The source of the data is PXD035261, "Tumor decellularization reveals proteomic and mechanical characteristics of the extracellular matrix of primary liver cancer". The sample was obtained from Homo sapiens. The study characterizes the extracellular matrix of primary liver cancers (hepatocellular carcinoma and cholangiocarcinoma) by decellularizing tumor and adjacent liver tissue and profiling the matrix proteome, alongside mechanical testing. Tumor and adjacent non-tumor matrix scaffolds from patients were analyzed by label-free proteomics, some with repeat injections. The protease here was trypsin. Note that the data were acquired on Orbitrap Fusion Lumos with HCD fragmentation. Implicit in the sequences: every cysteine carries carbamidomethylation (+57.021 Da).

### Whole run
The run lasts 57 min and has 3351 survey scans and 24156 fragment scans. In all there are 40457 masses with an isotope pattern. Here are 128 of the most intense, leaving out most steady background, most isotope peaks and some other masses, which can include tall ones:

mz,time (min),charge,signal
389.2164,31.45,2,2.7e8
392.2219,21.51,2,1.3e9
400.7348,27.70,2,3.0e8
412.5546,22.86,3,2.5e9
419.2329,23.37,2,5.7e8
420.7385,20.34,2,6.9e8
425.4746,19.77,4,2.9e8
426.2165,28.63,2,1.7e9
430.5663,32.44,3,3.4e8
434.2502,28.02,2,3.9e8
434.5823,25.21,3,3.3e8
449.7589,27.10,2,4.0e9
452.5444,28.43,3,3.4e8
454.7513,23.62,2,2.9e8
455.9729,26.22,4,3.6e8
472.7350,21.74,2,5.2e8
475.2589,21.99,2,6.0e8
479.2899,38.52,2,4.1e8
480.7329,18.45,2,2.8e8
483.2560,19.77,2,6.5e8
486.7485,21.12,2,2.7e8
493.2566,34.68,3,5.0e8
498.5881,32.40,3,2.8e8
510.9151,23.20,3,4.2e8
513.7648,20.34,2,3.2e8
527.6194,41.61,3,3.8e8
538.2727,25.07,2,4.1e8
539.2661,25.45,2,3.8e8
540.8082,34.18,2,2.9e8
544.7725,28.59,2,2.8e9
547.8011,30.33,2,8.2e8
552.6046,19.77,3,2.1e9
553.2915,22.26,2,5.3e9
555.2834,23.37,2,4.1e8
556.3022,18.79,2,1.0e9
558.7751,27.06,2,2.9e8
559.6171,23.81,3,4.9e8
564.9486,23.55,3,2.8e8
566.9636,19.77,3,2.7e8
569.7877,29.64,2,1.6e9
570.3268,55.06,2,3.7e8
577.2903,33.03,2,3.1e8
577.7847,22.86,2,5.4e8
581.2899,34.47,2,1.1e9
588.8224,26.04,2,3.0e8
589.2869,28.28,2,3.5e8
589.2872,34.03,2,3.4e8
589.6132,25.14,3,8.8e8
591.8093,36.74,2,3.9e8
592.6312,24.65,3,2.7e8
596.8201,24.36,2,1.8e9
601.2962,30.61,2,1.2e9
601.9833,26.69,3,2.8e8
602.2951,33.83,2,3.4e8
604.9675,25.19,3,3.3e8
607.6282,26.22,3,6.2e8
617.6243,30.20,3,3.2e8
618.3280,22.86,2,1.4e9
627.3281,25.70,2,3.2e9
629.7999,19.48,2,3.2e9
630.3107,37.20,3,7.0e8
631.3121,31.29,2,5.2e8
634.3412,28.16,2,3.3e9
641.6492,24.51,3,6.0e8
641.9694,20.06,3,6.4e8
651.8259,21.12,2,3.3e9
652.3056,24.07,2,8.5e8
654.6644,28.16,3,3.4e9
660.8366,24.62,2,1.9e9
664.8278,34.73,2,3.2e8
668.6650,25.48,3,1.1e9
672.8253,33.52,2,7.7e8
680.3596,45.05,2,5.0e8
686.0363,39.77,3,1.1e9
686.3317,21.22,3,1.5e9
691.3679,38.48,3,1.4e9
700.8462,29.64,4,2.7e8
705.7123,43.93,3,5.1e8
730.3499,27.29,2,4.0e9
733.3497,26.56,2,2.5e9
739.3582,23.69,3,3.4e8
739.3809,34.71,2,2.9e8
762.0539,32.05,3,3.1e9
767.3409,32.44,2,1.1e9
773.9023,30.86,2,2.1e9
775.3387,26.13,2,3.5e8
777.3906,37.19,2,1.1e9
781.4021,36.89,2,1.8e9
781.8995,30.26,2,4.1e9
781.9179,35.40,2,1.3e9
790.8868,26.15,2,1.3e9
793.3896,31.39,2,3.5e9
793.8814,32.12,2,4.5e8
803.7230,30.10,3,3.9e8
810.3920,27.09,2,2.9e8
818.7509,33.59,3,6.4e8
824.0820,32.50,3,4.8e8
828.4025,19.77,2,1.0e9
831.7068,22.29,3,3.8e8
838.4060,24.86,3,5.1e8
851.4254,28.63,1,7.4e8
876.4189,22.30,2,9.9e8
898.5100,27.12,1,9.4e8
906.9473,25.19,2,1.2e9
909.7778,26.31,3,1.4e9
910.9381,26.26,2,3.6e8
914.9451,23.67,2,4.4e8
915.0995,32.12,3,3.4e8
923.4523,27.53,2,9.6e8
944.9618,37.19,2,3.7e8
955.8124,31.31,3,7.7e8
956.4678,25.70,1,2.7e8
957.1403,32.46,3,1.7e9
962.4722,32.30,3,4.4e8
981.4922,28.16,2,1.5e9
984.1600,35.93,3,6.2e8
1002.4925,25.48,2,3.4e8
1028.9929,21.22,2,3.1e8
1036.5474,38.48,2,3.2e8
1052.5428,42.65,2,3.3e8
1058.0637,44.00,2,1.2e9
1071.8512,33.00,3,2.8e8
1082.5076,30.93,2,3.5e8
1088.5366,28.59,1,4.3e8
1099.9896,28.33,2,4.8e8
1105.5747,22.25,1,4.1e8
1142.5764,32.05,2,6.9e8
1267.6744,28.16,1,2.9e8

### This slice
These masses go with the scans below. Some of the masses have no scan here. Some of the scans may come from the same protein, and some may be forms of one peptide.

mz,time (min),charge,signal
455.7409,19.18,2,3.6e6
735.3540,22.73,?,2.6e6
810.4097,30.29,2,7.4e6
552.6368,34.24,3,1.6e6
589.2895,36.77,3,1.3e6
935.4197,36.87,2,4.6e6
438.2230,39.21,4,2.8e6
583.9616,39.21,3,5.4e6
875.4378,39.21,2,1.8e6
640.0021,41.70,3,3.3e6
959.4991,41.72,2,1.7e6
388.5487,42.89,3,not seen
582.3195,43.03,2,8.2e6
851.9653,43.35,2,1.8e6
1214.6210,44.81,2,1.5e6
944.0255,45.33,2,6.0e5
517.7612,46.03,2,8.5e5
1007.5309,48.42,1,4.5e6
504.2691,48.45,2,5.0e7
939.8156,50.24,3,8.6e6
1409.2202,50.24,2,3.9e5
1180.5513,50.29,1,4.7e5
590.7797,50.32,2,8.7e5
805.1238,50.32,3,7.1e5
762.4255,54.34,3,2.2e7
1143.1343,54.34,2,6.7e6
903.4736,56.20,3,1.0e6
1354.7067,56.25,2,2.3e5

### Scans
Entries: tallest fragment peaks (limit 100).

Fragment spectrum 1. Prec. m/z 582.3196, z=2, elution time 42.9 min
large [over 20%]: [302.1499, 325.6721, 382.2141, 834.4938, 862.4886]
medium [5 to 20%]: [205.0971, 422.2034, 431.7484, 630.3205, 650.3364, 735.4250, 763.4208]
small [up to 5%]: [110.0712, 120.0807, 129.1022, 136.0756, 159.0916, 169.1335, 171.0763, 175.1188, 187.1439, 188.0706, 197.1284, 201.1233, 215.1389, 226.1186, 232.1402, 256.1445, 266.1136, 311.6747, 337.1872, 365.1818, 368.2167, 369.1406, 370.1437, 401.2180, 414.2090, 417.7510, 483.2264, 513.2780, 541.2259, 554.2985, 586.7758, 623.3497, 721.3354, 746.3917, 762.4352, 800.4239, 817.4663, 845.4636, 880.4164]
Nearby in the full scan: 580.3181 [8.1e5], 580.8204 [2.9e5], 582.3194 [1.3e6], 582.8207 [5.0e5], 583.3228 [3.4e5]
Match: RGAEVHLVPW
Certainty: confident, 99%
Source protein: Carbamoyl-phosphate synthase [ammonia], mitochondrial (CPS1, P31327)
Annotated peaks: immonium H at 110.0712; immonium W at 159.0916; internal-VP-CO at 169.1335; internal-VP at 197.1284; y1 at 205.0971; y2 at 302.1499; b6++ at 325.6721; b7++ at 382.2141; y3 at 401.2180; b4 at 414.2090; b8++ at 431.7484; b5 at 513.2780; b6 at 650.3364; a7 at 735.4250; b7-NH3 at 746.3917; b7 at 763.4208; a8 at 834.4938; b8-NH3 at 845.4636; b8 at 862.4886

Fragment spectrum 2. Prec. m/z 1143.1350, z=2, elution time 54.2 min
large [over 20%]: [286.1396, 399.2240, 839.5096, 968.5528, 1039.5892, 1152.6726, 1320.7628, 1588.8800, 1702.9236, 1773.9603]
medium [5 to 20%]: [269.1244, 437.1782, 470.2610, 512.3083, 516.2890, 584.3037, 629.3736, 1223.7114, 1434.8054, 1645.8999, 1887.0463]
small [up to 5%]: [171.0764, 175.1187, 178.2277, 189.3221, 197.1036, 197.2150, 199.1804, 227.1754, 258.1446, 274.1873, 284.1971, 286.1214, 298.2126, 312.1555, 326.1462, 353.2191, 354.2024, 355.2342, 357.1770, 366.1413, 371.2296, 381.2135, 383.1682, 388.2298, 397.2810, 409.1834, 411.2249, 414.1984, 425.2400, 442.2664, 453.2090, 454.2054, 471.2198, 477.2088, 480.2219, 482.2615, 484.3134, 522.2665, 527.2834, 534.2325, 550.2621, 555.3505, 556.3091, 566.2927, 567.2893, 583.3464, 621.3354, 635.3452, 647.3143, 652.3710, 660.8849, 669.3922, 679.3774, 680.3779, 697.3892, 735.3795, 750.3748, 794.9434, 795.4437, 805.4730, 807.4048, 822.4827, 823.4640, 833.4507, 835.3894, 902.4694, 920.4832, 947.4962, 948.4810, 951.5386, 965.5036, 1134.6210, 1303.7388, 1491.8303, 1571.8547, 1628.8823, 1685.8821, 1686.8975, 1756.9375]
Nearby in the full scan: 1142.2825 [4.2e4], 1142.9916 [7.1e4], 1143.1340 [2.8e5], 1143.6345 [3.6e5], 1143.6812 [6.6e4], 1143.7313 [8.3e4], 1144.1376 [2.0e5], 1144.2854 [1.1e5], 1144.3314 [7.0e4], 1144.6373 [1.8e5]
Match: DGILIAGGPGNPALAEPLIQNVR
Certainty: confident, 99%
Source protein: Carbamoyl-phosphate synthase [ammonia], mitochondrial (CPS1, P31327)
Annotated peaks: y1 at 175.1187; internal-IL-CO at 199.1804; internal-IL at 227.1754; a3 at 258.1446; internal-PGN at 269.1244; y2 at 274.1873; internal-GIL at 284.1971; b3 at 286.1396; internal-LIA at 298.2126; internal-GPGN at 326.1462; internal-PALA at 353.2191; internal-LIQ at 355.2342; a4 at 371.2296; b4-H2O at 381.2135; y3 at 388.2298; internal-GILI at 397.2810; b4 at 399.2240; internal-LAEP at 411.2249; internal-PALAE at 482.2615; a5 at 484.3134; b5 at 512.3083; y4 at 516.2890; a6 at 555.3505; b6 at 583.3464; y5 at 629.3736; y12-NH3++ at 652.3710; y12++ at 660.8849; a8 at 669.3922; b8-H2O at 679.3774; b8 at 697.3892; y15++ at 794.9434; y15++ iso1 at 795.4437; y7-NH3 at 822.4827; b10-H2O at 833.4507; y7 at 839.5096; b11-H2O at 947.4962; b11-NH3 at 948.4810; b11 at 965.5036; y8 at 968.5528; y9 at 1039.5892; p-NH3++ at 1134.6210; y10 at 1152.6726; y11 at 1223.7114; y12-NH3 at 1303.7388; y12 at 1320.7628; y13 at 1434.8054; y14 at 1491.8303; y15-NH3 at 1571.8547; y15 at 1588.8800; y16-NH3 at 1628.8823; y16 at 1645.8999; y17-NH3 at 1685.8821; y17-NH3 iso1 at 1686.8975; y17 at 1702.9236; y18-NH3 at 1756.9375; y18 at 1773.9603; y19 at 1887.0463

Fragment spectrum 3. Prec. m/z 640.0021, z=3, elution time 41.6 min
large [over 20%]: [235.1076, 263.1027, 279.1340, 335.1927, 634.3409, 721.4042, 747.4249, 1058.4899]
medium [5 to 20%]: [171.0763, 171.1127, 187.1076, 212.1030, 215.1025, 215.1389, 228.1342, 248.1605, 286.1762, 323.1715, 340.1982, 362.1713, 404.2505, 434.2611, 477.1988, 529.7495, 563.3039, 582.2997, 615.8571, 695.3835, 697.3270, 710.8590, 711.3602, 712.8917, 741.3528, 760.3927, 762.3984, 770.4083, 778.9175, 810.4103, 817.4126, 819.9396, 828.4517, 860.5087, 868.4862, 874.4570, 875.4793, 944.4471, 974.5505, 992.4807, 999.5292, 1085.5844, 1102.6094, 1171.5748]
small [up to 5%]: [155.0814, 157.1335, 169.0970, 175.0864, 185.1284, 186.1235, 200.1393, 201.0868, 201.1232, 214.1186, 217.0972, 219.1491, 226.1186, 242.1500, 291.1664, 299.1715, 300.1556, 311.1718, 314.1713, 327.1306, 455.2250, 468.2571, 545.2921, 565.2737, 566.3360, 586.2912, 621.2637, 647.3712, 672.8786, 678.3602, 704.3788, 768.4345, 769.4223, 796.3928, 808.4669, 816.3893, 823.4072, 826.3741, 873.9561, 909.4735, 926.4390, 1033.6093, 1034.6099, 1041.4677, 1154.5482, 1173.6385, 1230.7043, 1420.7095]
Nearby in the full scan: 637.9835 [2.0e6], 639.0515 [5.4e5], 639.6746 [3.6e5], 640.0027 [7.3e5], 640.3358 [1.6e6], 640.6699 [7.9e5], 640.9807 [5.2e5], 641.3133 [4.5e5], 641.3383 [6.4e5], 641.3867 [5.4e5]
Match: DFVDPNKQNLIAEVSTK
Certainty: confident, 99%
Source protein: Carbamoyl-phosphate synthase [ammonia], mitochondrial (CPS1, P31327)
Annotated peaks: internal-IA-CO at 157.1335; internal-VS-H2O at 169.0970; internal-IA at 185.1284; internal-VS at 187.1076; internal-NL-CO at 200.1393; internal-AE at 201.0868; internal-PN at 212.1030; internal-VD at 215.1025; internal-NL at 228.1342; a2 at 235.1076; y2 at 248.1605; b2 at 263.1027; internal-AEV at 300.1556; internal-IAE at 314.1713; internal-DPN at 327.1306; y3 at 335.1927; internal-PNK at 340.1982; b3 at 362.1713; y4 at 434.2611; internal-DPNK at 455.2250; internal-PNKQ at 468.2571; b4 at 477.1988; b9++ at 529.7495; y5-H2O at 545.2921; y5 at 563.3039; internal-PNKQN at 582.2997; b10++ at 586.2912; y11++ at 615.8571; y6 at 634.3409; y12++ at 672.8786; internal-PNKQNL at 695.3835; y13-NH3++ at 712.8917; y13++ at 721.4042; y7 at 747.4249; y14-NH3++ at 770.4083; y14++ at 778.9175; b7 at 816.3893; y15-NH3++ at 819.9396; y15++ at 828.4517; y8 at 860.5087; b8-H2O at 926.4390; b8 at 944.4471; y9 at 974.5505; b9-NH3 at 1041.4677; b9 at 1058.4899; y10-NH3 at 1085.5844; y10 at 1102.6094; b10-NH3 at 1154.5482; b10 at 1171.5748; y11 at 1230.7043

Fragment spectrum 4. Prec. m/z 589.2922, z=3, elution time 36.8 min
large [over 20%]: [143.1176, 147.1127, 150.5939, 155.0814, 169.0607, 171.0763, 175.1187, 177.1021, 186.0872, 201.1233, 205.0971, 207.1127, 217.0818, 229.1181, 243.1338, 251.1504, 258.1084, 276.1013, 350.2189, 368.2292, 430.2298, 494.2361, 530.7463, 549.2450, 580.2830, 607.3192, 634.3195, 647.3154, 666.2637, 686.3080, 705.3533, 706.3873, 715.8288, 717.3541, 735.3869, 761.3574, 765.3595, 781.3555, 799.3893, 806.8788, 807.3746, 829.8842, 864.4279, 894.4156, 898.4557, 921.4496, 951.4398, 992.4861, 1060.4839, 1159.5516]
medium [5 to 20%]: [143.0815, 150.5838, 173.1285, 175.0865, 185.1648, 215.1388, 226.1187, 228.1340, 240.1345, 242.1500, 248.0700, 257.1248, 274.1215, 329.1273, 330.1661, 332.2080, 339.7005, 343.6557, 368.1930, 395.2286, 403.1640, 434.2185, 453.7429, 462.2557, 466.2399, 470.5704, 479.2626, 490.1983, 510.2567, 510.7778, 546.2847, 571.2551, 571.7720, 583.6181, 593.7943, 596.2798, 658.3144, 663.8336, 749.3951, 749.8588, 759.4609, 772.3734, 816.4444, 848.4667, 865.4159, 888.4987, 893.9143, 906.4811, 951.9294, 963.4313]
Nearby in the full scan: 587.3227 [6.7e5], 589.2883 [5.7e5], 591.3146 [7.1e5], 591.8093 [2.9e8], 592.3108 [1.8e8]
Match: GAEVHLVPW[+15.9949]NHDFTK
Certainty: leaning, 70%
Source protein: Carbamoyl-phosphate synthase [ammonia], mitochondrial (CPS1, P31327), if the peptide is right
Annotated peaks: y1 at 147.1127; b3 at 258.1084; internal-VHL at 350.2189; y3 at 395.2286; a5 at 466.2399; internal-EVHL at 479.2626; b5 at 494.2361; y4 at 510.2567; y8++ at 530.7463; y9-NH3++ at 571.7720; y9++ at 580.2830; p-NH3+++ at 583.6181; b6 at 607.3192; y5 at 647.3154; internal-PW[+15.9949]NHD at 666.2637; y11++ at 705.3533; b7 at 706.3873; y6 at 761.3574; y7 at 963.4313; y8 at 1060.4839; y9 at 1159.5516

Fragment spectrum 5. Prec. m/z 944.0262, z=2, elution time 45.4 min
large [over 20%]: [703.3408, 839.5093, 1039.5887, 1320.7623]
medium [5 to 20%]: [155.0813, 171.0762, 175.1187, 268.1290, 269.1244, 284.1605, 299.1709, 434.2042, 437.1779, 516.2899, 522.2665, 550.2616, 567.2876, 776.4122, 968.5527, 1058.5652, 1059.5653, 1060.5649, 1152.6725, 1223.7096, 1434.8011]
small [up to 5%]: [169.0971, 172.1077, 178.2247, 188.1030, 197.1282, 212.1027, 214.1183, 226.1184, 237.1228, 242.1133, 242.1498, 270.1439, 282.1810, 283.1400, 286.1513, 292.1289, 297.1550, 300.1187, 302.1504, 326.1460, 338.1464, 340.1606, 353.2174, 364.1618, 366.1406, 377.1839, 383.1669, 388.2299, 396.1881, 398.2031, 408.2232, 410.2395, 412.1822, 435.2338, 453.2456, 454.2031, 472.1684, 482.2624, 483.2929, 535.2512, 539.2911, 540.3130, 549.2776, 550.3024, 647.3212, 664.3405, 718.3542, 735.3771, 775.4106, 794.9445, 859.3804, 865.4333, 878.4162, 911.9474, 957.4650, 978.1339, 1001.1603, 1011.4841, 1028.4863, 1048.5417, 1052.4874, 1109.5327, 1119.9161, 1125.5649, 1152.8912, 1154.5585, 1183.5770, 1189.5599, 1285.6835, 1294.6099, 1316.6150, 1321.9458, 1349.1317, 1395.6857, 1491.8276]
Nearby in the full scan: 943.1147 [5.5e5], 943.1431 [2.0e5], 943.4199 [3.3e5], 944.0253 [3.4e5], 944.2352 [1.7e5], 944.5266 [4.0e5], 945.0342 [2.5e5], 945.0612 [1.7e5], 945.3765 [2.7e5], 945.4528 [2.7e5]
Relative to scan 2, the neutral mass is about 398.22 Da lighter. Recurring here: that scan's y8, y9, y10, y11, y12, y13, y14 and y15++. Shifted by that mass: scan 2's b8 to 299.1709 (b4 here), b11 to 567.2876 (b7 here).
Match: IAGGPGNPALAEPLIQNVR
Certainty: confident, 99%
Source protein: Carbamoyl-phosphate synthase [ammonia], mitochondrial (CPS1, P31327)
Annotated peaks: internal-GP at 155.0813; internal-PA at 169.0971; y1 at 175.1187; internal-NP at 212.1027; internal-NV at 214.1183; b3 at 242.1498; internal-PGN at 269.1244; internal-PAL at 282.1810; internal-NPA at 283.1400; b4 at 299.1709; internal-GPGN at 326.1460; internal-GNPA at 340.1606; internal-PALA at 353.2174; y3 at 388.2299; b6-H2O at 435.2338; b6 at 453.2456; internal-PALAE at 482.2624; y4 at 516.2899; a7 at 539.2911; b7-H2O at 549.2776; b7-NH3 at 550.2616; b7 at 567.2876; b8 at 664.3405; b9-NH3 at 718.3542; b9 at 735.3771; y15++ at 794.9445; y7 at 839.5093; y8 at 968.5527; y9 at 1039.5887; b12 at 1048.5417; y10 at 1152.6725; y11 at 1223.7096; y12 at 1320.7623; y13 at 1434.8011; y14 at 1491.8276

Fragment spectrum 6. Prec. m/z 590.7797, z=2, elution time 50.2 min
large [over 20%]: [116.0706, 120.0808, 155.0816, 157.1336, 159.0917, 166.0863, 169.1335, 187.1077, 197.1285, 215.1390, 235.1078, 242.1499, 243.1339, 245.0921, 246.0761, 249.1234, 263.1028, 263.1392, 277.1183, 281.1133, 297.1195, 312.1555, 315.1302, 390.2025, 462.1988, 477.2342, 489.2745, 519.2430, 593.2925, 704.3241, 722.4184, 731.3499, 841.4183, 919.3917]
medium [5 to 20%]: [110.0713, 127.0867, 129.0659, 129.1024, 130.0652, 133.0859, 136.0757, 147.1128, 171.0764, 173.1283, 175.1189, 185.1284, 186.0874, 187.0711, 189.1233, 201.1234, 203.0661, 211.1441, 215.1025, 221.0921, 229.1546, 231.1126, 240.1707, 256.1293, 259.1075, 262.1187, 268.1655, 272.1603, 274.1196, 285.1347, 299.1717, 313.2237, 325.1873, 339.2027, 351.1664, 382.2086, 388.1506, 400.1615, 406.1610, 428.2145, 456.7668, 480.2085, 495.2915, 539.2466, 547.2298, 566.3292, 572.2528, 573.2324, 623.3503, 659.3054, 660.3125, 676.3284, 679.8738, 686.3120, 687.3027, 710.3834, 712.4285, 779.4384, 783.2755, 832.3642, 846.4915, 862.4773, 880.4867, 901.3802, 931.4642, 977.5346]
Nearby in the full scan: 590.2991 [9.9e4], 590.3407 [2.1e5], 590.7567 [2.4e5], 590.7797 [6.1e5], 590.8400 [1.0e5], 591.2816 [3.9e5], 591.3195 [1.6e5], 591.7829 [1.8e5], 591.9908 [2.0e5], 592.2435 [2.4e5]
Match: IEFEGQPVDF
Certainty: confident, 99%
Source protein: Carbamoyl-phosphate synthase [ammonia], mitochondrial (CPS1, P31327)
Annotated peaks: immonium F at 120.0808; y1 at 166.0863; a2 at 215.1390; b2 at 243.1339; y2-H2O at 263.1028; y2 at 281.1133; internal-EGQ-H2O at 297.1195; internal-PVD at 312.1555; internal-EGQ at 315.1302; internal-QPV at 325.1873; internal-GQPV at 382.2086; internal-EFE-H2O at 388.1506; b3 at 390.2025; internal-EFE at 406.1610; internal-FEGQ at 462.1988; y4 at 477.2342; b4 at 519.2430; a6 at 676.3284; b6-H2O at 686.3120; b6-NH3 at 687.3027; b6 at 704.3241

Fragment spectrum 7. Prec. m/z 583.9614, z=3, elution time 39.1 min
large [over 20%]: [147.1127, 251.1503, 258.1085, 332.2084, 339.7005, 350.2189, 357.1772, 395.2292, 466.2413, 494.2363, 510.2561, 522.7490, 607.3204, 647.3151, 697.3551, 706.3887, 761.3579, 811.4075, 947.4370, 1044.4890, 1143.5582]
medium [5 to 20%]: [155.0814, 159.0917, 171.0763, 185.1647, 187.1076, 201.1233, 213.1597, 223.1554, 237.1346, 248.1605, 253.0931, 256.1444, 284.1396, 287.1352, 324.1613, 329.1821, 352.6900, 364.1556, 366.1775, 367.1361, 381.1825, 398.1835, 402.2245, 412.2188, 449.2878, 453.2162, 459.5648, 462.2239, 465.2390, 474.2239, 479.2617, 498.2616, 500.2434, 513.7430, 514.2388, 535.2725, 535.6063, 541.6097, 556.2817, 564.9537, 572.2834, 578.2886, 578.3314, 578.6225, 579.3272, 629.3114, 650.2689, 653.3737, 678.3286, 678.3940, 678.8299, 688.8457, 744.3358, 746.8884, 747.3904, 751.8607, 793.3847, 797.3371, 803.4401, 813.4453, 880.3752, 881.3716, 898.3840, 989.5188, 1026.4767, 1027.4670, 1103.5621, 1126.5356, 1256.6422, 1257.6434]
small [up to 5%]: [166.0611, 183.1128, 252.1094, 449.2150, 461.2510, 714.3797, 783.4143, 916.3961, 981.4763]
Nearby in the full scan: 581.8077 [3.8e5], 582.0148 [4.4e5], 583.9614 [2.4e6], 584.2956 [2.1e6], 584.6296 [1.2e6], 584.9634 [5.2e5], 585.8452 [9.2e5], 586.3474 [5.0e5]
Match: GAEVHLVPWNHDFTK
Certainty: confident, 99%
Source protein: Carbamoyl-phosphate synthase [ammonia], mitochondrial (CPS1, P31327)
Annotated peaks: y1 at 147.1127; immonium W at 159.0917; internal-LV-CO at 185.1647; internal-LV at 213.1597; internal-HL-CO at 223.1554; internal-VH at 237.1346; y2 at 248.1605; internal-HL at 251.1503; internal-NH at 252.1094; internal-HD at 253.0931; internal-PW-CO at 256.1444; b3 at 258.1085; internal-PW at 284.1396; y5++ at 324.1613; a4 at 329.1821; internal-VHL at 350.2189; b4 at 357.1772; internal-EVH at 366.1775; internal-NHD at 367.1361; y6++ at 381.1825; y3 at 395.2292; internal-PWN at 398.1835; b8++ at 402.2245; internal-VHLV at 449.2878; a5 at 466.2413; y7++ at 474.2239; internal-EVHL at 479.2617; b5 at 494.2363; y12+++ at 498.2616; y4 at 510.2561; y8-H2O++ at 513.7430; y8-NH3++ at 514.2388; y8++ at 522.7490; y14+++ at 564.9537; y9++ at 572.2834; p-NH3+++ at 578.2886; p-NH3+++ iso1 at 578.6225; a6 at 579.3272; b6 at 607.3204; y5 at 647.3151; internal-PWNHD at 650.2689; b12++ at 678.3286; a7 at 678.3940; b12++ iso1 at 678.8299; y11-NH3++ at 688.8457; y11++ at 697.3551; b7 at 706.3887; y6-NH3 at 744.3358; y12++ at 746.8884; y12++ iso1 at 747.3904; b13++ at 751.8607; y6 at 761.3579; b14-H2O++ at 793.3847; internal-PWNHDF at 797.3371; b8 at 803.4401; y13++ at 811.4075; y7 at 947.4370; b9 at 989.5188; y8-H2O at 1026.4767; y8-NH3 at 1027.4670; y8 at 1044.4890; b10 at 1103.5621; y9-NH3 at 1126.5356; y9 at 1143.5582; y10 at 1256.6422; y10 iso1 at 1257.6434

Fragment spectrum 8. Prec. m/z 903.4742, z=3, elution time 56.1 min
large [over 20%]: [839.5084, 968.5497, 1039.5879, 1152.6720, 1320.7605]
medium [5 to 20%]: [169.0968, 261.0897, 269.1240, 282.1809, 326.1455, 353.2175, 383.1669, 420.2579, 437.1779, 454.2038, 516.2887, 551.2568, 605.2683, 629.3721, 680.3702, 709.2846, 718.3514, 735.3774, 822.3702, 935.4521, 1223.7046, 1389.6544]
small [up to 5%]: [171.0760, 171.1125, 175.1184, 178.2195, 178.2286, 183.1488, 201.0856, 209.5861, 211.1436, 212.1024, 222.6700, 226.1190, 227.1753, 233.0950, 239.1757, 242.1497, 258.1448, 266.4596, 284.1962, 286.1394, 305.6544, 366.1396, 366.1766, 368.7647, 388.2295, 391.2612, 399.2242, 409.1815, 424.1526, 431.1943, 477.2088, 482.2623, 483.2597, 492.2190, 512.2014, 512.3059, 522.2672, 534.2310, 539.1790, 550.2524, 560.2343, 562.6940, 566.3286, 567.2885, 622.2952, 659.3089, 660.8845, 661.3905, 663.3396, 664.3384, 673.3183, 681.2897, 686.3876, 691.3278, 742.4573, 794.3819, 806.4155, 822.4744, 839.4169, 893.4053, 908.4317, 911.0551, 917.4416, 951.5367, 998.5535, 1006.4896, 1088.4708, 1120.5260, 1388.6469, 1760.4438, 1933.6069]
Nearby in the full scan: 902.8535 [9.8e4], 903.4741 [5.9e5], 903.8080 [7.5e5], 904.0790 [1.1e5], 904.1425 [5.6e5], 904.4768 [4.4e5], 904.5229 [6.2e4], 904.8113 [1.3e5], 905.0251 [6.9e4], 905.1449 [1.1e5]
Against scan 2, the neutral mass is about 423.15 Da heavier. Recurring here: that scan's y5, y7, y8, y9, y10, y11, y12 and y12++. Moved by the same mass: that scan's b3 to 709.2846 (b6 here), b4 to 822.3702 (b7 here), b5 to 935.4521 (b8 here), b6 to 1006.4896 (b9 here), b8 to 1120.5260 (b11 here).
Match: MEYDGILIAGGPGNPALAEPLIQNVR
Certainty: confident, 99%
Source protein: Carbamoyl-phosphate synthase [ammonia], mitochondrial (CPS1, P31327)
Annotated peaks: internal-PA at 169.0968; internal-GI at 171.1125; y1 at 175.1184; internal-PL-CO at 183.1488; internal-AE at 201.0856; internal-PL at 211.1436; internal-NP at 212.1024; internal-IL at 227.1753; a2 at 233.0950; internal-IQ at 242.1497; b2 at 261.0897; internal-PGN at 269.1240; internal-PAL at 282.1809; internal-GIL at 284.1962; internal-DGI at 286.1394; internal-GPGN at 326.1455; internal-PALA at 353.2175; internal-PGNP at 366.1766; y3 at 388.2295; internal-DGIL at 399.2242; y7++ at 420.2579; b3 at 424.1526; internal-PALAE at 482.2623; y4 at 516.2887; b4 at 539.1790; internal-PLIQN at 566.3286; y5 at 629.3721; y12++ at 660.8845; y12++ iso1 at 661.3905; a6 at 681.2897; b6 at 709.2846; y6 at 742.4573; b7 at 822.3702; y7-NH3 at 822.4744; y7 at 839.5084; b8-H2O at 917.4416; b8 at 935.4521; y8 at 968.5497; b9 at 1006.4896; y9 at 1039.5879; b11 at 1120.5260; y10 at 1152.6720; y11 at 1223.7046; y12 at 1320.7605; b14 at 1388.6469

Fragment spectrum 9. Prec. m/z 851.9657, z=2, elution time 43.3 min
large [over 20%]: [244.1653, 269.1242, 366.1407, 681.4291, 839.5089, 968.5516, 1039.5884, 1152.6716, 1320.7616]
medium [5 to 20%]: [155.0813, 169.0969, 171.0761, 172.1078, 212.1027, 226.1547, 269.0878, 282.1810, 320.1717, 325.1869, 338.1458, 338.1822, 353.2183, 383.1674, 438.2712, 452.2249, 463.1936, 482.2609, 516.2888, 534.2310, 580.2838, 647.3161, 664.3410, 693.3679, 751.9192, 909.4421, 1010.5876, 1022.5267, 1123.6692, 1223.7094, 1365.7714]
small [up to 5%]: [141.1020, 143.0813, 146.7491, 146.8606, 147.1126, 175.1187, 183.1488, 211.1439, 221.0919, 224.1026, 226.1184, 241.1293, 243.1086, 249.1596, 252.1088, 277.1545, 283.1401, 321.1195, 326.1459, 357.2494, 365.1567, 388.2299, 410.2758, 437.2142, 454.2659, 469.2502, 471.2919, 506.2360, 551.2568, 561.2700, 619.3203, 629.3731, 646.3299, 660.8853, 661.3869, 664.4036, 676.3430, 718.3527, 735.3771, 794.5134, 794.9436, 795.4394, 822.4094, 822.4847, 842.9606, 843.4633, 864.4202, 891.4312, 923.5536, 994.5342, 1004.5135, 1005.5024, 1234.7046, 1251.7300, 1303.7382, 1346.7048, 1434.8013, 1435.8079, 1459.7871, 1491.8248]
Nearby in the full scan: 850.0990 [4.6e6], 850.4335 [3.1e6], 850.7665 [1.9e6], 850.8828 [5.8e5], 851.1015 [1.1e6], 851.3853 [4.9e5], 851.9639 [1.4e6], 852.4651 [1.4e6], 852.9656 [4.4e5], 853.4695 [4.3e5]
Against scan 5, the neutral mass is about 184.12 Da lighter. The peaks in common include that scan's y8, y9, y10, y11, y12, y13, y14 and y15++. Shifted by that mass: scan 5's b6 to 269.1242 (b4 here), b7 to 383.1674 (b5 here), b9 to 551.2568 (b7 here), b12 to 864.4202 (b10 here).
Match: GGPGNPALAEPLIQNVR
Certainty: confident, 99%
Source protein: Carbamoyl-phosphate synthase [ammonia], mitochondrial (CPS1, P31327)
Annotated peaks: internal-PA-CO at 141.1020; internal-GP at 155.0813; internal-PA at 169.0969; y1 at 175.1187; internal-PL-CO at 183.1488; internal-PL at 211.1439; b3 at 212.1027; a4 at 241.1293; internal-QN at 243.1086; b4 at 269.1242; internal-PAL at 282.1810; internal-NPA at 283.1401; internal-GPGN at 326.1459; internal-PALA at 353.2183; b5-H2O at 365.1567; b5-NH3 at 366.1407; b5 at 383.1674; y3 at 388.2299; internal-PGNPA at 437.2142; b6-NH3 at 463.1936; internal-PALAE at 482.2609; y4 at 516.2888; b7-NH3 at 534.2310; b7 at 551.2568; y5 at 629.3731; b8-H2O at 646.3299; b8-NH3 at 647.3161; y12++ at 660.8853; y12++ iso1 at 661.3869; b8 at 664.3410; b9-NH3 at 718.3527; b9 at 735.3771; y15++ at 794.9436; y15++ iso1 at 795.4394; y7-NH3 at 822.4847; y7 at 839.5089; p-H2O++ at 842.9606; p-H2O++ iso1 at 843.4633; b10 at 864.4202; y8 at 968.5516; y9 at 1039.5884; y10 at 1152.6716; y11 at 1223.7094; y12-NH3 at 1303.7382; y12 at 1320.7616; y13 at 1434.8013; y13 iso1 at 1435.8079; y14 at 1491.8248

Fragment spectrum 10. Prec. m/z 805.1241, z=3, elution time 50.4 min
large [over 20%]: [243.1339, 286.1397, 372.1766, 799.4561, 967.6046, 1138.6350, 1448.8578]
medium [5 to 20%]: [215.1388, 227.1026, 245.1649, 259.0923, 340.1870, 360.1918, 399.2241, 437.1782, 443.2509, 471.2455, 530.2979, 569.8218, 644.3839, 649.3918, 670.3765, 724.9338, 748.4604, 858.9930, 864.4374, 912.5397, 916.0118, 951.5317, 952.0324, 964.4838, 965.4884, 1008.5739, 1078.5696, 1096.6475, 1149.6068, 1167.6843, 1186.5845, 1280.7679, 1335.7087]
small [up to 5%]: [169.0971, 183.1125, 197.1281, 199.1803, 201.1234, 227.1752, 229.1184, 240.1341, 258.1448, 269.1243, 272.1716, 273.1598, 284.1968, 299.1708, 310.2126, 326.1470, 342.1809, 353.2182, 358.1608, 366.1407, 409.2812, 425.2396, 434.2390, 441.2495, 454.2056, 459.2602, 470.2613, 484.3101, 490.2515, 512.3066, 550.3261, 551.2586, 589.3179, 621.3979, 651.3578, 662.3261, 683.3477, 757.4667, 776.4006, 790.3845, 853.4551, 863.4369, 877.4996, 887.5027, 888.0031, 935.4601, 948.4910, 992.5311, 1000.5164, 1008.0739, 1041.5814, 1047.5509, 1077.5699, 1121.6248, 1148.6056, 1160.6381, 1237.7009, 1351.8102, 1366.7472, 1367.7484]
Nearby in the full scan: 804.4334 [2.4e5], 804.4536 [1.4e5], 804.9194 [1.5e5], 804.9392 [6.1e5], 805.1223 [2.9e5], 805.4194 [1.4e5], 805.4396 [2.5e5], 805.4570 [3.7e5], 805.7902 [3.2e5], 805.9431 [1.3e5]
Relative to scan 2, this peptide measures about 128.10 Da heavier. Recurring here: that scan's b3, b4 and b5. Moved by the same mass: scan 2's y4 to 644.3839 (y5 here), y5 to 757.4667 (y6 here), y7 to 967.6046 (y8 here), y8 to 1096.6475 (y9 here), y9 to 1167.6843 (y10 here).
Match: DGILIAGGPGNPALAEPLIQNVRK
Certainty: confident, 99%
Source protein: Carbamoyl-phosphate synthase [ammonia], mitochondrial (CPS1, P31327)
Annotated peaks: a3 at 258.1448; internal-PGN at 269.1243; internal-GIL at 284.1968; b3 at 286.1397; internal-IAGG at 299.1708; internal-GPGN at 326.1470; internal-EPL at 340.1870; internal-PALA at 353.2182; b4 at 399.2241; y8++ at 484.3101; b5 at 512.3066; y5 at 644.3839; y13++ at 724.9338; y6 at 757.4667; y16++ at 858.9930; y17++ at 887.5027; y17++ iso1 at 888.0031; y18++ at 916.0118; y19++ at 951.5317; y19++ iso1 at 952.0324; y8 at 967.6046; y20++ at 1008.0739; y20++ iso1 at 1008.5739; y9 at 1096.6475; y10 at 1167.6843; y11 at 1280.7679; y12 at 1351.8102; y13 at 1448.8578

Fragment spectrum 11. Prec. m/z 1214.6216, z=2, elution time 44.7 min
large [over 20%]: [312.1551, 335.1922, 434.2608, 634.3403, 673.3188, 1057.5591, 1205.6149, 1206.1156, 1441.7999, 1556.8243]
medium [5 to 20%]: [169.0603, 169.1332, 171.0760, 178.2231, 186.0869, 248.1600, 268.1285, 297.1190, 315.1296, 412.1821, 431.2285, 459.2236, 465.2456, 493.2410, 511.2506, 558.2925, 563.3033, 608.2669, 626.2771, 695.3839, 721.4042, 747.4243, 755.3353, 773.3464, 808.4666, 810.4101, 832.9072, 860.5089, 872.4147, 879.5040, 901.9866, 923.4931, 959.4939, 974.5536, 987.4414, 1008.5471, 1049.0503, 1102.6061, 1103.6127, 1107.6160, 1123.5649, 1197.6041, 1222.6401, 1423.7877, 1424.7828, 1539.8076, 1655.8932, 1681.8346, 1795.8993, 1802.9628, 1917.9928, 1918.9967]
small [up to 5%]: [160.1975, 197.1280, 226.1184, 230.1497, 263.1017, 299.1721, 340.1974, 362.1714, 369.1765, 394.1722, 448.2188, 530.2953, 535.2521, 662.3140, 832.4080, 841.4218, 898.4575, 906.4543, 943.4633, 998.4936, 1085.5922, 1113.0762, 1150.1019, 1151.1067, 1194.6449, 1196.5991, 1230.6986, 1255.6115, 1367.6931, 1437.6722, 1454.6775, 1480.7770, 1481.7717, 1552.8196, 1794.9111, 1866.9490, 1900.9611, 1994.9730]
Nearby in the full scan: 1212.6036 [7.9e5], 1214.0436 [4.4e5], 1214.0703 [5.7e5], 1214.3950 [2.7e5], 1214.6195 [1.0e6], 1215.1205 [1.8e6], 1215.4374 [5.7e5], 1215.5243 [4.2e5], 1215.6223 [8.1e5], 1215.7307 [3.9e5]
Against scan 3, the neutral mass is about 510.24 Da heavier. Shared peaks include that scan's y5, y6, y7, y8, y9, y10, y11 and y13++. Moved by the same mass: scan 3's b2 to 773.3464 (b7 here), b3 to 872.4147 (b8 here), b4 to 987.4414 (b9 here), b8 to 1454.6775 (b13 here).
Match: EGQPVDFVDPNKQNLIAEVSTK
Certainty: confident, 99%
Source protein: Carbamoyl-phosphate synthase [ammonia], mitochondrial (CPS1, P31327)
Annotated peaks: b2-H2O at 169.0603; internal-PV-CO at 169.1332; internal-GQ at 186.0869; internal-PV at 197.1280; internal-QP at 226.1184; y2-H2O at 230.1497; y2 at 248.1600; internal-DF at 263.1017; b3-H2O at 297.1190; internal-PVD at 312.1551; b3 at 315.1296; y3 at 335.1922; internal-PNK at 340.1974; internal-VDF at 362.1714; b4-H2O at 394.1722; b4 at 412.1821; y4 at 434.2608; internal-PVDF at 459.2236; b5-H2O at 493.2410; b5 at 511.2506; internal-PVDFV at 558.2925; y5 at 563.3033; b6-H2O at 608.2669; b6 at 626.2771; y6 at 634.3403; internal-PVDFVD at 673.3188; internal-PNKQNL at 695.3839; y13++ at 721.4042; y7 at 747.4243; b7-H2O at 755.3353; b7 at 773.3464; b15-H2O++ at 832.4080; y8 at 860.5089; b8 at 872.4147; y16++ at 901.9866; y17++ at 959.4939; y9 at 974.5536; b9 at 987.4414; y19-NH3++ at 1049.0503; y19++ at 1057.5591; y10-NH3 at 1085.5922; y10 at 1102.6061; y10 iso1 at 1103.6127; y20-NH3++ at 1113.0762; y21++ at 1150.1019; p-H2O++ at 1205.6149; p-NH3++ at 1206.1156; y11 at 1230.6986; y13-H2O at 1423.7877; y13-NH3 at 1424.7828; b13-NH3 at 1437.6722; y13 at 1441.7999; b13 at 1454.6775; y14-NH3 at 1539.8076; y14 at 1556.8243; y15 at 1655.8932; b16 at 1794.9111; y16 at 1802.9628; y17-NH3 at 1900.9611; y17 at 1917.9928; y17 iso1 at 1918.9967; b18 at 1994.9730

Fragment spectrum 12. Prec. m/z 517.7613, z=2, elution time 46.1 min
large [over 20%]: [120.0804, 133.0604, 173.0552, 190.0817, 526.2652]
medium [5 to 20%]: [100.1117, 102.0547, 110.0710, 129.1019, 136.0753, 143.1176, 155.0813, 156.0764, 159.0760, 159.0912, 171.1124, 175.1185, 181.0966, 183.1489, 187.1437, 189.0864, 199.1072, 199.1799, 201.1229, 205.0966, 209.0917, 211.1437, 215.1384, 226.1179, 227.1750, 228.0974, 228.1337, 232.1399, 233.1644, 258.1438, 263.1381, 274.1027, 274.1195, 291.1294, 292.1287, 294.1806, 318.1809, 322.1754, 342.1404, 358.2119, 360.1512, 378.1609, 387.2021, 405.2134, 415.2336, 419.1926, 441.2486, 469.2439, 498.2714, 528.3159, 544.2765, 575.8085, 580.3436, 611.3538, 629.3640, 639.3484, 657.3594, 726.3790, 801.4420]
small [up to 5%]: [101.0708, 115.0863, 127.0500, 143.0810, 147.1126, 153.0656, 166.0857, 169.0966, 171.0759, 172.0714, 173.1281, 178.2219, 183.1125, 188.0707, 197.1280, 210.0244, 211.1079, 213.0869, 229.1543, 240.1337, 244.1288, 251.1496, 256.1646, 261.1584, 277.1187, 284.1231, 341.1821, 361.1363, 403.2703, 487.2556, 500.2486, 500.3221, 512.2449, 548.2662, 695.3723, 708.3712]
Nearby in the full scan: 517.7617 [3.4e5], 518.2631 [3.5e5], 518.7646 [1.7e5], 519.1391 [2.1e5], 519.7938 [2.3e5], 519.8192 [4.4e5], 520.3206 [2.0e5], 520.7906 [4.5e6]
Match: EPLFGISTGN
Certainty: confident, 99%
Source protein: Carbamoyl-phosphate synthase [ammonia], mitochondrial (CPS1, P31327)
Annotated peaks: a1 at 102.0547; immonium F at 120.0804; y1 at 133.0604; internal-GI-CO at 143.1176; internal-TG at 159.0760; internal-ST-H2O at 171.0759; internal-GI at 171.1124; y2-H2O at 172.0714; y2-NH3 at 173.0552; internal-IS-CO at 173.1281; internal-IS-H2O at 183.1125; internal-PL-CO at 183.1489; internal-ST at 189.0864; y2 at 190.0817; a2 at 199.1072; internal-IS at 201.1229; internal-FG at 205.0966; b2-H2O at 209.0917; internal-PL at 211.1437; internal-LF-CO at 233.1644; internal-GIS-H2O at 240.1337; internal-GIS at 258.1438; internal-LF at 261.1584; y3-NH3 at 274.1027; y3 at 291.1294; internal-LFG at 318.1809; b3-H2O at 322.1754; internal-PLF at 358.2119; y4-H2O at 360.1512; y4-NH3 at 361.1363; y4 at 378.1609; internal-FGIS at 405.2134; internal-PLFG at 415.2336; b4-H2O at 469.2439; b4 at 487.2556; b5-H2O at 526.2652; internal-PLFGI at 528.3159; b5 at 544.2765; y6 at 548.2662; a6 at 629.3640; b6-H2O at 639.3484; b6 at 657.3594; b7-H2O at 726.3790

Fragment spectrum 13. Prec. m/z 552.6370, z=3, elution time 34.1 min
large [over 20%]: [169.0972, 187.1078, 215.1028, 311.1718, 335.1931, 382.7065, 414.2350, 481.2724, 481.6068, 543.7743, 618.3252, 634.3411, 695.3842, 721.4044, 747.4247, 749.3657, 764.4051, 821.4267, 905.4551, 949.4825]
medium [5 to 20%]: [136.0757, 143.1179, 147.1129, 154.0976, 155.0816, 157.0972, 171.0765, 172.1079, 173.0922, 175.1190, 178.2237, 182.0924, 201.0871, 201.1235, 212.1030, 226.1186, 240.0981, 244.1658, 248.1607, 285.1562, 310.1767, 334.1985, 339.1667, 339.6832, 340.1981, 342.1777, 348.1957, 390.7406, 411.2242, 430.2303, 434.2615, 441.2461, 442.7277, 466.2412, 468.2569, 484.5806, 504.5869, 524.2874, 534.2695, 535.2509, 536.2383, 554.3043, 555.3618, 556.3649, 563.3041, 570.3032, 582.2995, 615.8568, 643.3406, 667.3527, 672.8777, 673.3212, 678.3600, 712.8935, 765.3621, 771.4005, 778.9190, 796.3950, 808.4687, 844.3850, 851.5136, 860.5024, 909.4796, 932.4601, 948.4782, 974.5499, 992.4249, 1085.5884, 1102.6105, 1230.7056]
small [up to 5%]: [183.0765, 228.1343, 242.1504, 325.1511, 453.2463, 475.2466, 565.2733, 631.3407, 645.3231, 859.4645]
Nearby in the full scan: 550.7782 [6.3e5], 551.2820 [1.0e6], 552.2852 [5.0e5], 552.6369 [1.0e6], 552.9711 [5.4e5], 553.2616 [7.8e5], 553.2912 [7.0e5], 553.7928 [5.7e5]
Compared with scan 3, the neutral mass is about 262.10 Da lighter. Recurring here: that scan's y8, y9, y10, y11, y11++, y12++, y13++ and y14++. Shifted by that mass: scan 3's b4 to 215.1028 (b2 here), b9 to 796.3950 (b7 here), b10 to 909.4796 (b8 here).
Match: VDPNKQNLIAEVSTK
Certainty: confident, 99%
Source protein: Carbamoyl-phosphate synthase [ammonia], mitochondrial (CPS1, P31327)
Annotated peaks: y1 at 147.1129; a2 at 187.1078; b2 at 215.1028; y2 at 248.1607; y3 at 335.1931; internal-PNK at 340.1981; y4 at 434.2615; internal-PNKQ at 468.2569; y13+++ at 481.2724; y13+++ iso1 at 481.6068; y5 at 563.3041; internal-PNKQN at 582.2995; y11++ at 615.8568; y6 at 634.3411; y12++ at 672.8777; internal-PNKQNL at 695.3842; y13-NH3++ at 712.8935; y13++ at 721.4044; y7 at 747.4247; y14++ at 778.9190; b7 at 796.3950; y8 at 860.5024; b8 at 909.4796; y9 at 974.5499; y10-NH3 at 1085.5884; y10 at 1102.6105; y11 at 1230.7056

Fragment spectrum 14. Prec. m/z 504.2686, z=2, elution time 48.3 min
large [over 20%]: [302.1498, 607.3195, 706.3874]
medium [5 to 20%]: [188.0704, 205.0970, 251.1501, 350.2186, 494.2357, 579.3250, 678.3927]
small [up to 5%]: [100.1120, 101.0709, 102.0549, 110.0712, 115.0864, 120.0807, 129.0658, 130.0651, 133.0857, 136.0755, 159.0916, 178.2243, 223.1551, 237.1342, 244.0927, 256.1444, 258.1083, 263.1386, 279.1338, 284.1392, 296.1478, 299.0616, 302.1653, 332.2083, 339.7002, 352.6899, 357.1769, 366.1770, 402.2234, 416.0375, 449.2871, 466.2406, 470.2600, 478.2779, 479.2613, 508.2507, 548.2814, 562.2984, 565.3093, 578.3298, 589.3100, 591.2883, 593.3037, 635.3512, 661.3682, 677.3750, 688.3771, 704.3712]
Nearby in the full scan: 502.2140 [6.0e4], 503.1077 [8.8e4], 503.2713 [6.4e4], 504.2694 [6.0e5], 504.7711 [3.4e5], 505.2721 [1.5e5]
Compared with scan 1, this peptide measures about 156.10 Da lighter. Recurring here: that scan's y1 and y2. Shifted by that mass: scan 1's b4 to 258.1083 (b3 here), b5 to 357.1769 (b4 here), b6 to 494.2357 (b5 here), b7 to 607.3195 (b6 here), b8 to 706.3874 (b7 here).
Match: GAEVHLVPW
Certainty: confident, 99%
Source protein: Carbamoyl-phosphate synthase [ammonia], mitochondrial (CPS1, P31327)
Annotated peaks: a2 at 101.0709; immonium E at 102.0549; immonium H at 110.0712; b2 at 129.0658; immonium W at 159.0916; y1 at 205.0970; internal-HL-CO at 223.1551; internal-VH at 237.1342; internal-HL at 251.1501; b3 at 258.1083; y2-H2O at 284.1392; y2 at 302.1498; internal-VHL at 350.2186; b4 at 357.1769; internal-EVH at 366.1770; b8++ at 402.2234; internal-VHLV at 449.2871; a5 at 466.2406; internal-EVHL at 479.2613; b5 at 494.2357; a6 at 579.3250; b6-H2O at 589.3100; b6 at 607.3195; a7 at 678.3927; b7-H2O at 688.3771; b7 at 706.3874

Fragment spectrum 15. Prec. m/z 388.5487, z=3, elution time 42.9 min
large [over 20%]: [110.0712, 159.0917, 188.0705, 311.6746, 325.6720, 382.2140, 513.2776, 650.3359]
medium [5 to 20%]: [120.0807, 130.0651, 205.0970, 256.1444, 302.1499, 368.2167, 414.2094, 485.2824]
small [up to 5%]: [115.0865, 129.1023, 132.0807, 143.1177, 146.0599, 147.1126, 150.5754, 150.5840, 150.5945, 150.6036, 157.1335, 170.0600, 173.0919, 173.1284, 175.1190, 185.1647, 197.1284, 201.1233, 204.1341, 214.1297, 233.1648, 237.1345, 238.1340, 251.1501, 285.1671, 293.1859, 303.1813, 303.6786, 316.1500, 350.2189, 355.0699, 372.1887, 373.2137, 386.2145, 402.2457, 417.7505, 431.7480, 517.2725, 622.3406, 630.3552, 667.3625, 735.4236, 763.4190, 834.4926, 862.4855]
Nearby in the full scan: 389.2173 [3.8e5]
Same neutral mass as scan 1, at another charge and at about the same time. Shared peaks include that scan's b6, b6++, b7, b7++, b8, b8++, y1 and y2.
Match: RGAEVHLVPW
Certainty: confident, 99%
Source protein: Carbamoyl-phosphate synthase [ammonia], mitochondrial (CPS1, P31327)
Annotated peaks: immonium H at 110.0712; immonium W at 159.0917; internal-VP at 197.1284; y1 at 205.0970; b2 at 214.1297; internal-VH at 237.1345; internal-HL at 251.1501; b3 at 285.1671; y2 at 302.1499; b6++ at 325.6720; internal-VHL at 350.2189; b7++ at 382.2140; a4 at 386.2145; b4 at 414.2094; b8++ at 431.7480; a5 at 485.2824; b5 at 513.2776; a6 at 622.3406; b6 at 650.3359; a7 at 735.4236; b7 at 763.4190; a8 at 834.4926; b8 at 862.4855

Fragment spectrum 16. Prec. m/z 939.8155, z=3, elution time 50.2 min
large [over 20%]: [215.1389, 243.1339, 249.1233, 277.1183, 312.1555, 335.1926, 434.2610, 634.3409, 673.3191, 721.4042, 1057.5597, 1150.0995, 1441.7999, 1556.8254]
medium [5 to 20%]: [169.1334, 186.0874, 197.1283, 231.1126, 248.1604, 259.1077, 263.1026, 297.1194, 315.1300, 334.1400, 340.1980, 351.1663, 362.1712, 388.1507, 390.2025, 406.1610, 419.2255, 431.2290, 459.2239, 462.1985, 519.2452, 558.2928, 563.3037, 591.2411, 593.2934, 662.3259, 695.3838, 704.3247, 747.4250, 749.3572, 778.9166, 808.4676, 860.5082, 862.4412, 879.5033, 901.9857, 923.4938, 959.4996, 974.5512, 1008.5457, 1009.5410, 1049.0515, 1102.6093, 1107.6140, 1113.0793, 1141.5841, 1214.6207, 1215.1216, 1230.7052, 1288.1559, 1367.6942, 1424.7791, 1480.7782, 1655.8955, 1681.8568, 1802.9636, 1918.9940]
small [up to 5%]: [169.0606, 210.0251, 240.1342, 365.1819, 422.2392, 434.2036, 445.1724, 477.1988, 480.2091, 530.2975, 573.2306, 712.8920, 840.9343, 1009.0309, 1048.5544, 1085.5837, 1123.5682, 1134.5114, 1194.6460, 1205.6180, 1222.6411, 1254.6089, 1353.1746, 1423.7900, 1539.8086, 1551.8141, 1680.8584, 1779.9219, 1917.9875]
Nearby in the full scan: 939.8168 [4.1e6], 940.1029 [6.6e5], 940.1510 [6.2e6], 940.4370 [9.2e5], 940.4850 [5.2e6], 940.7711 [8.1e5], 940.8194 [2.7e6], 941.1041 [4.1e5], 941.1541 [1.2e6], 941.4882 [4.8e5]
Against scan 11, this peptide measures about 389.20 Da heavier. The peaks in common include scan 11's y14, y15, y16, y16++, y17, y17++, y19++ and y21++. Moved by the same mass: scan 11's b3 to 704.3247 (b6 here).
Match: IEFEGQPVDFVDPNKQNLIAEVSTK
Certainty: confident, 99%
Source protein: Carbamoyl-phosphate synthase [ammonia], mitochondrial (CPS1, P31327)
Annotated peaks: internal-PV-CO at 169.1334; internal-GQ at 186.0874; internal-PV at 197.1283; a2 at 215.1389; b2 at 243.1339; y2 at 248.1604; internal-EF-CO at 249.1233; internal-EF-H2O at 259.1077; internal-DF at 263.1026; internal-EF at 277.1183; internal-EGQ-H2O at 297.1194; internal-PVD at 312.1555; internal-EGQ at 315.1300; internal-FEG at 334.1400; y3 at 335.1926; internal-PNK at 340.1980; internal-VDF at 362.1712; internal-EFE-H2O at 388.1507; b3 at 390.2025; internal-EFE at 406.1610; y4 at 434.2610; internal-PVDF at 459.2239; internal-FEGQ at 462.1985; internal-DFVD at 477.1988; b4 at 519.2452; internal-PVDFV at 558.2928; y5 at 563.3037; y6 at 634.3409; internal-PVDFVD at 673.3191; internal-PNKQNL at 695.3838; b6 at 704.3247; y13-NH3++ at 712.8920; y13++ at 721.4042; y7 at 747.4250; y14++ at 778.9166; y8 at 860.5082; y16++ at 901.9857; y17++ at 959.4996; y9 at 974.5512; y18++ at 1009.0309; y18++ iso1 at 1009.5410; y19-H2O++ at 1048.5544; y19-NH3++ at 1049.0515; y19++ at 1057.5597; y10-NH3 at 1085.5837; y10 at 1102.6093; y20-NH3++ at 1113.0793; y21-NH3++ at 1141.5841; y21++ at 1150.0995; y22-H2O++ at 1205.6180; y22++ at 1214.6207; y22++ iso1 at 1215.1216; y11 at 1230.7052; y23++ at 1288.1559; y13-H2O at 1423.7900; y13-NH3 at 1424.7791; y13 at 1441.7999; y14-NH3 at 1539.8086; y14 at 1556.8254; y15 at 1655.8955; y16 at 1802.9636; y17 at 1917.9875; y17 iso1 at 1918.9940

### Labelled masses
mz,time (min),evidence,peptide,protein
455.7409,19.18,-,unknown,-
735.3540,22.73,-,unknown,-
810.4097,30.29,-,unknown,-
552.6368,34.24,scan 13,VDPNKQNLIAEVSTK,CPS1
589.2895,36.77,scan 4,GAEVHLVPW[+15.9949]NHDFTK (uncertain),"CPS1, if the peptide is right"
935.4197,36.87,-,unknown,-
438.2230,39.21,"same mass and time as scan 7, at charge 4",GAEVHLVPWNHDFTK,CPS1
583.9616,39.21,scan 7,GAEVHLVPWNHDFTK,CPS1
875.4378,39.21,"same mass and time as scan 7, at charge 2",GAEVHLVPWNHDFTK,CPS1
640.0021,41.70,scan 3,DFVDPNKQNLIAEVSTK,CPS1
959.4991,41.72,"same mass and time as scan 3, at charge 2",DFVDPNKQNLIAEVSTK,CPS1
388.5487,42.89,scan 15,RGAEVHLVPW,CPS1
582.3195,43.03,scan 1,RGAEVHLVPW,CPS1
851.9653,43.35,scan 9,GGPGNPALAEPLIQNVR,CPS1
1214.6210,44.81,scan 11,EGQPVDFVDPNKQNLIAEVSTK,CPS1
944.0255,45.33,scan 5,IAGGPGNPALAEPLIQNVR,CPS1
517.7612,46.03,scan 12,EPLFGISTGN,CPS1
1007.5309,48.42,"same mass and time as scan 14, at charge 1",GAEVHLVPW,CPS1
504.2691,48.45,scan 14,GAEVHLVPW,CPS1
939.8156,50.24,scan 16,IEFEGQPVDFVDPNKQNLIAEVSTK,CPS1
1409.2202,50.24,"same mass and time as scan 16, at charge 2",IEFEGQPVDFVDPNKQNLIAEVSTK,CPS1
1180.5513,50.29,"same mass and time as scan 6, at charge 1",IEFEGQPVDF,CPS1
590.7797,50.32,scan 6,IEFEGQPVDF,CPS1
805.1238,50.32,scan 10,DGILIAGGPGNPALAEPLIQNVRK,CPS1
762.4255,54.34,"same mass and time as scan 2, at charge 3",DGILIAGGPGNPALAEPLIQNVR,CPS1
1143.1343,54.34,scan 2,DGILIAGGPGNPALAEPLIQNVR,CPS1
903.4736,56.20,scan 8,MEYDGILIAGGPGNPALAEPLIQNVR,CPS1
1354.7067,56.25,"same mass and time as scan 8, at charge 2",MEYDGILIAGGPGNPALAEPLIQNVR,CPS1

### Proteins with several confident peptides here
- Scans 1, 2, 3, 5, 6, 7, 8, 9, 10, 11, 12, 13, 14, 15 and 16: 14 peptides of Carbamoyl-phosphate synthase [ammonia], mitochondrial (CPS1, P31327). These scans cover residues 183-207, 238-280 and 288-297 of its 1500 residues. Scan 4 may belong here too.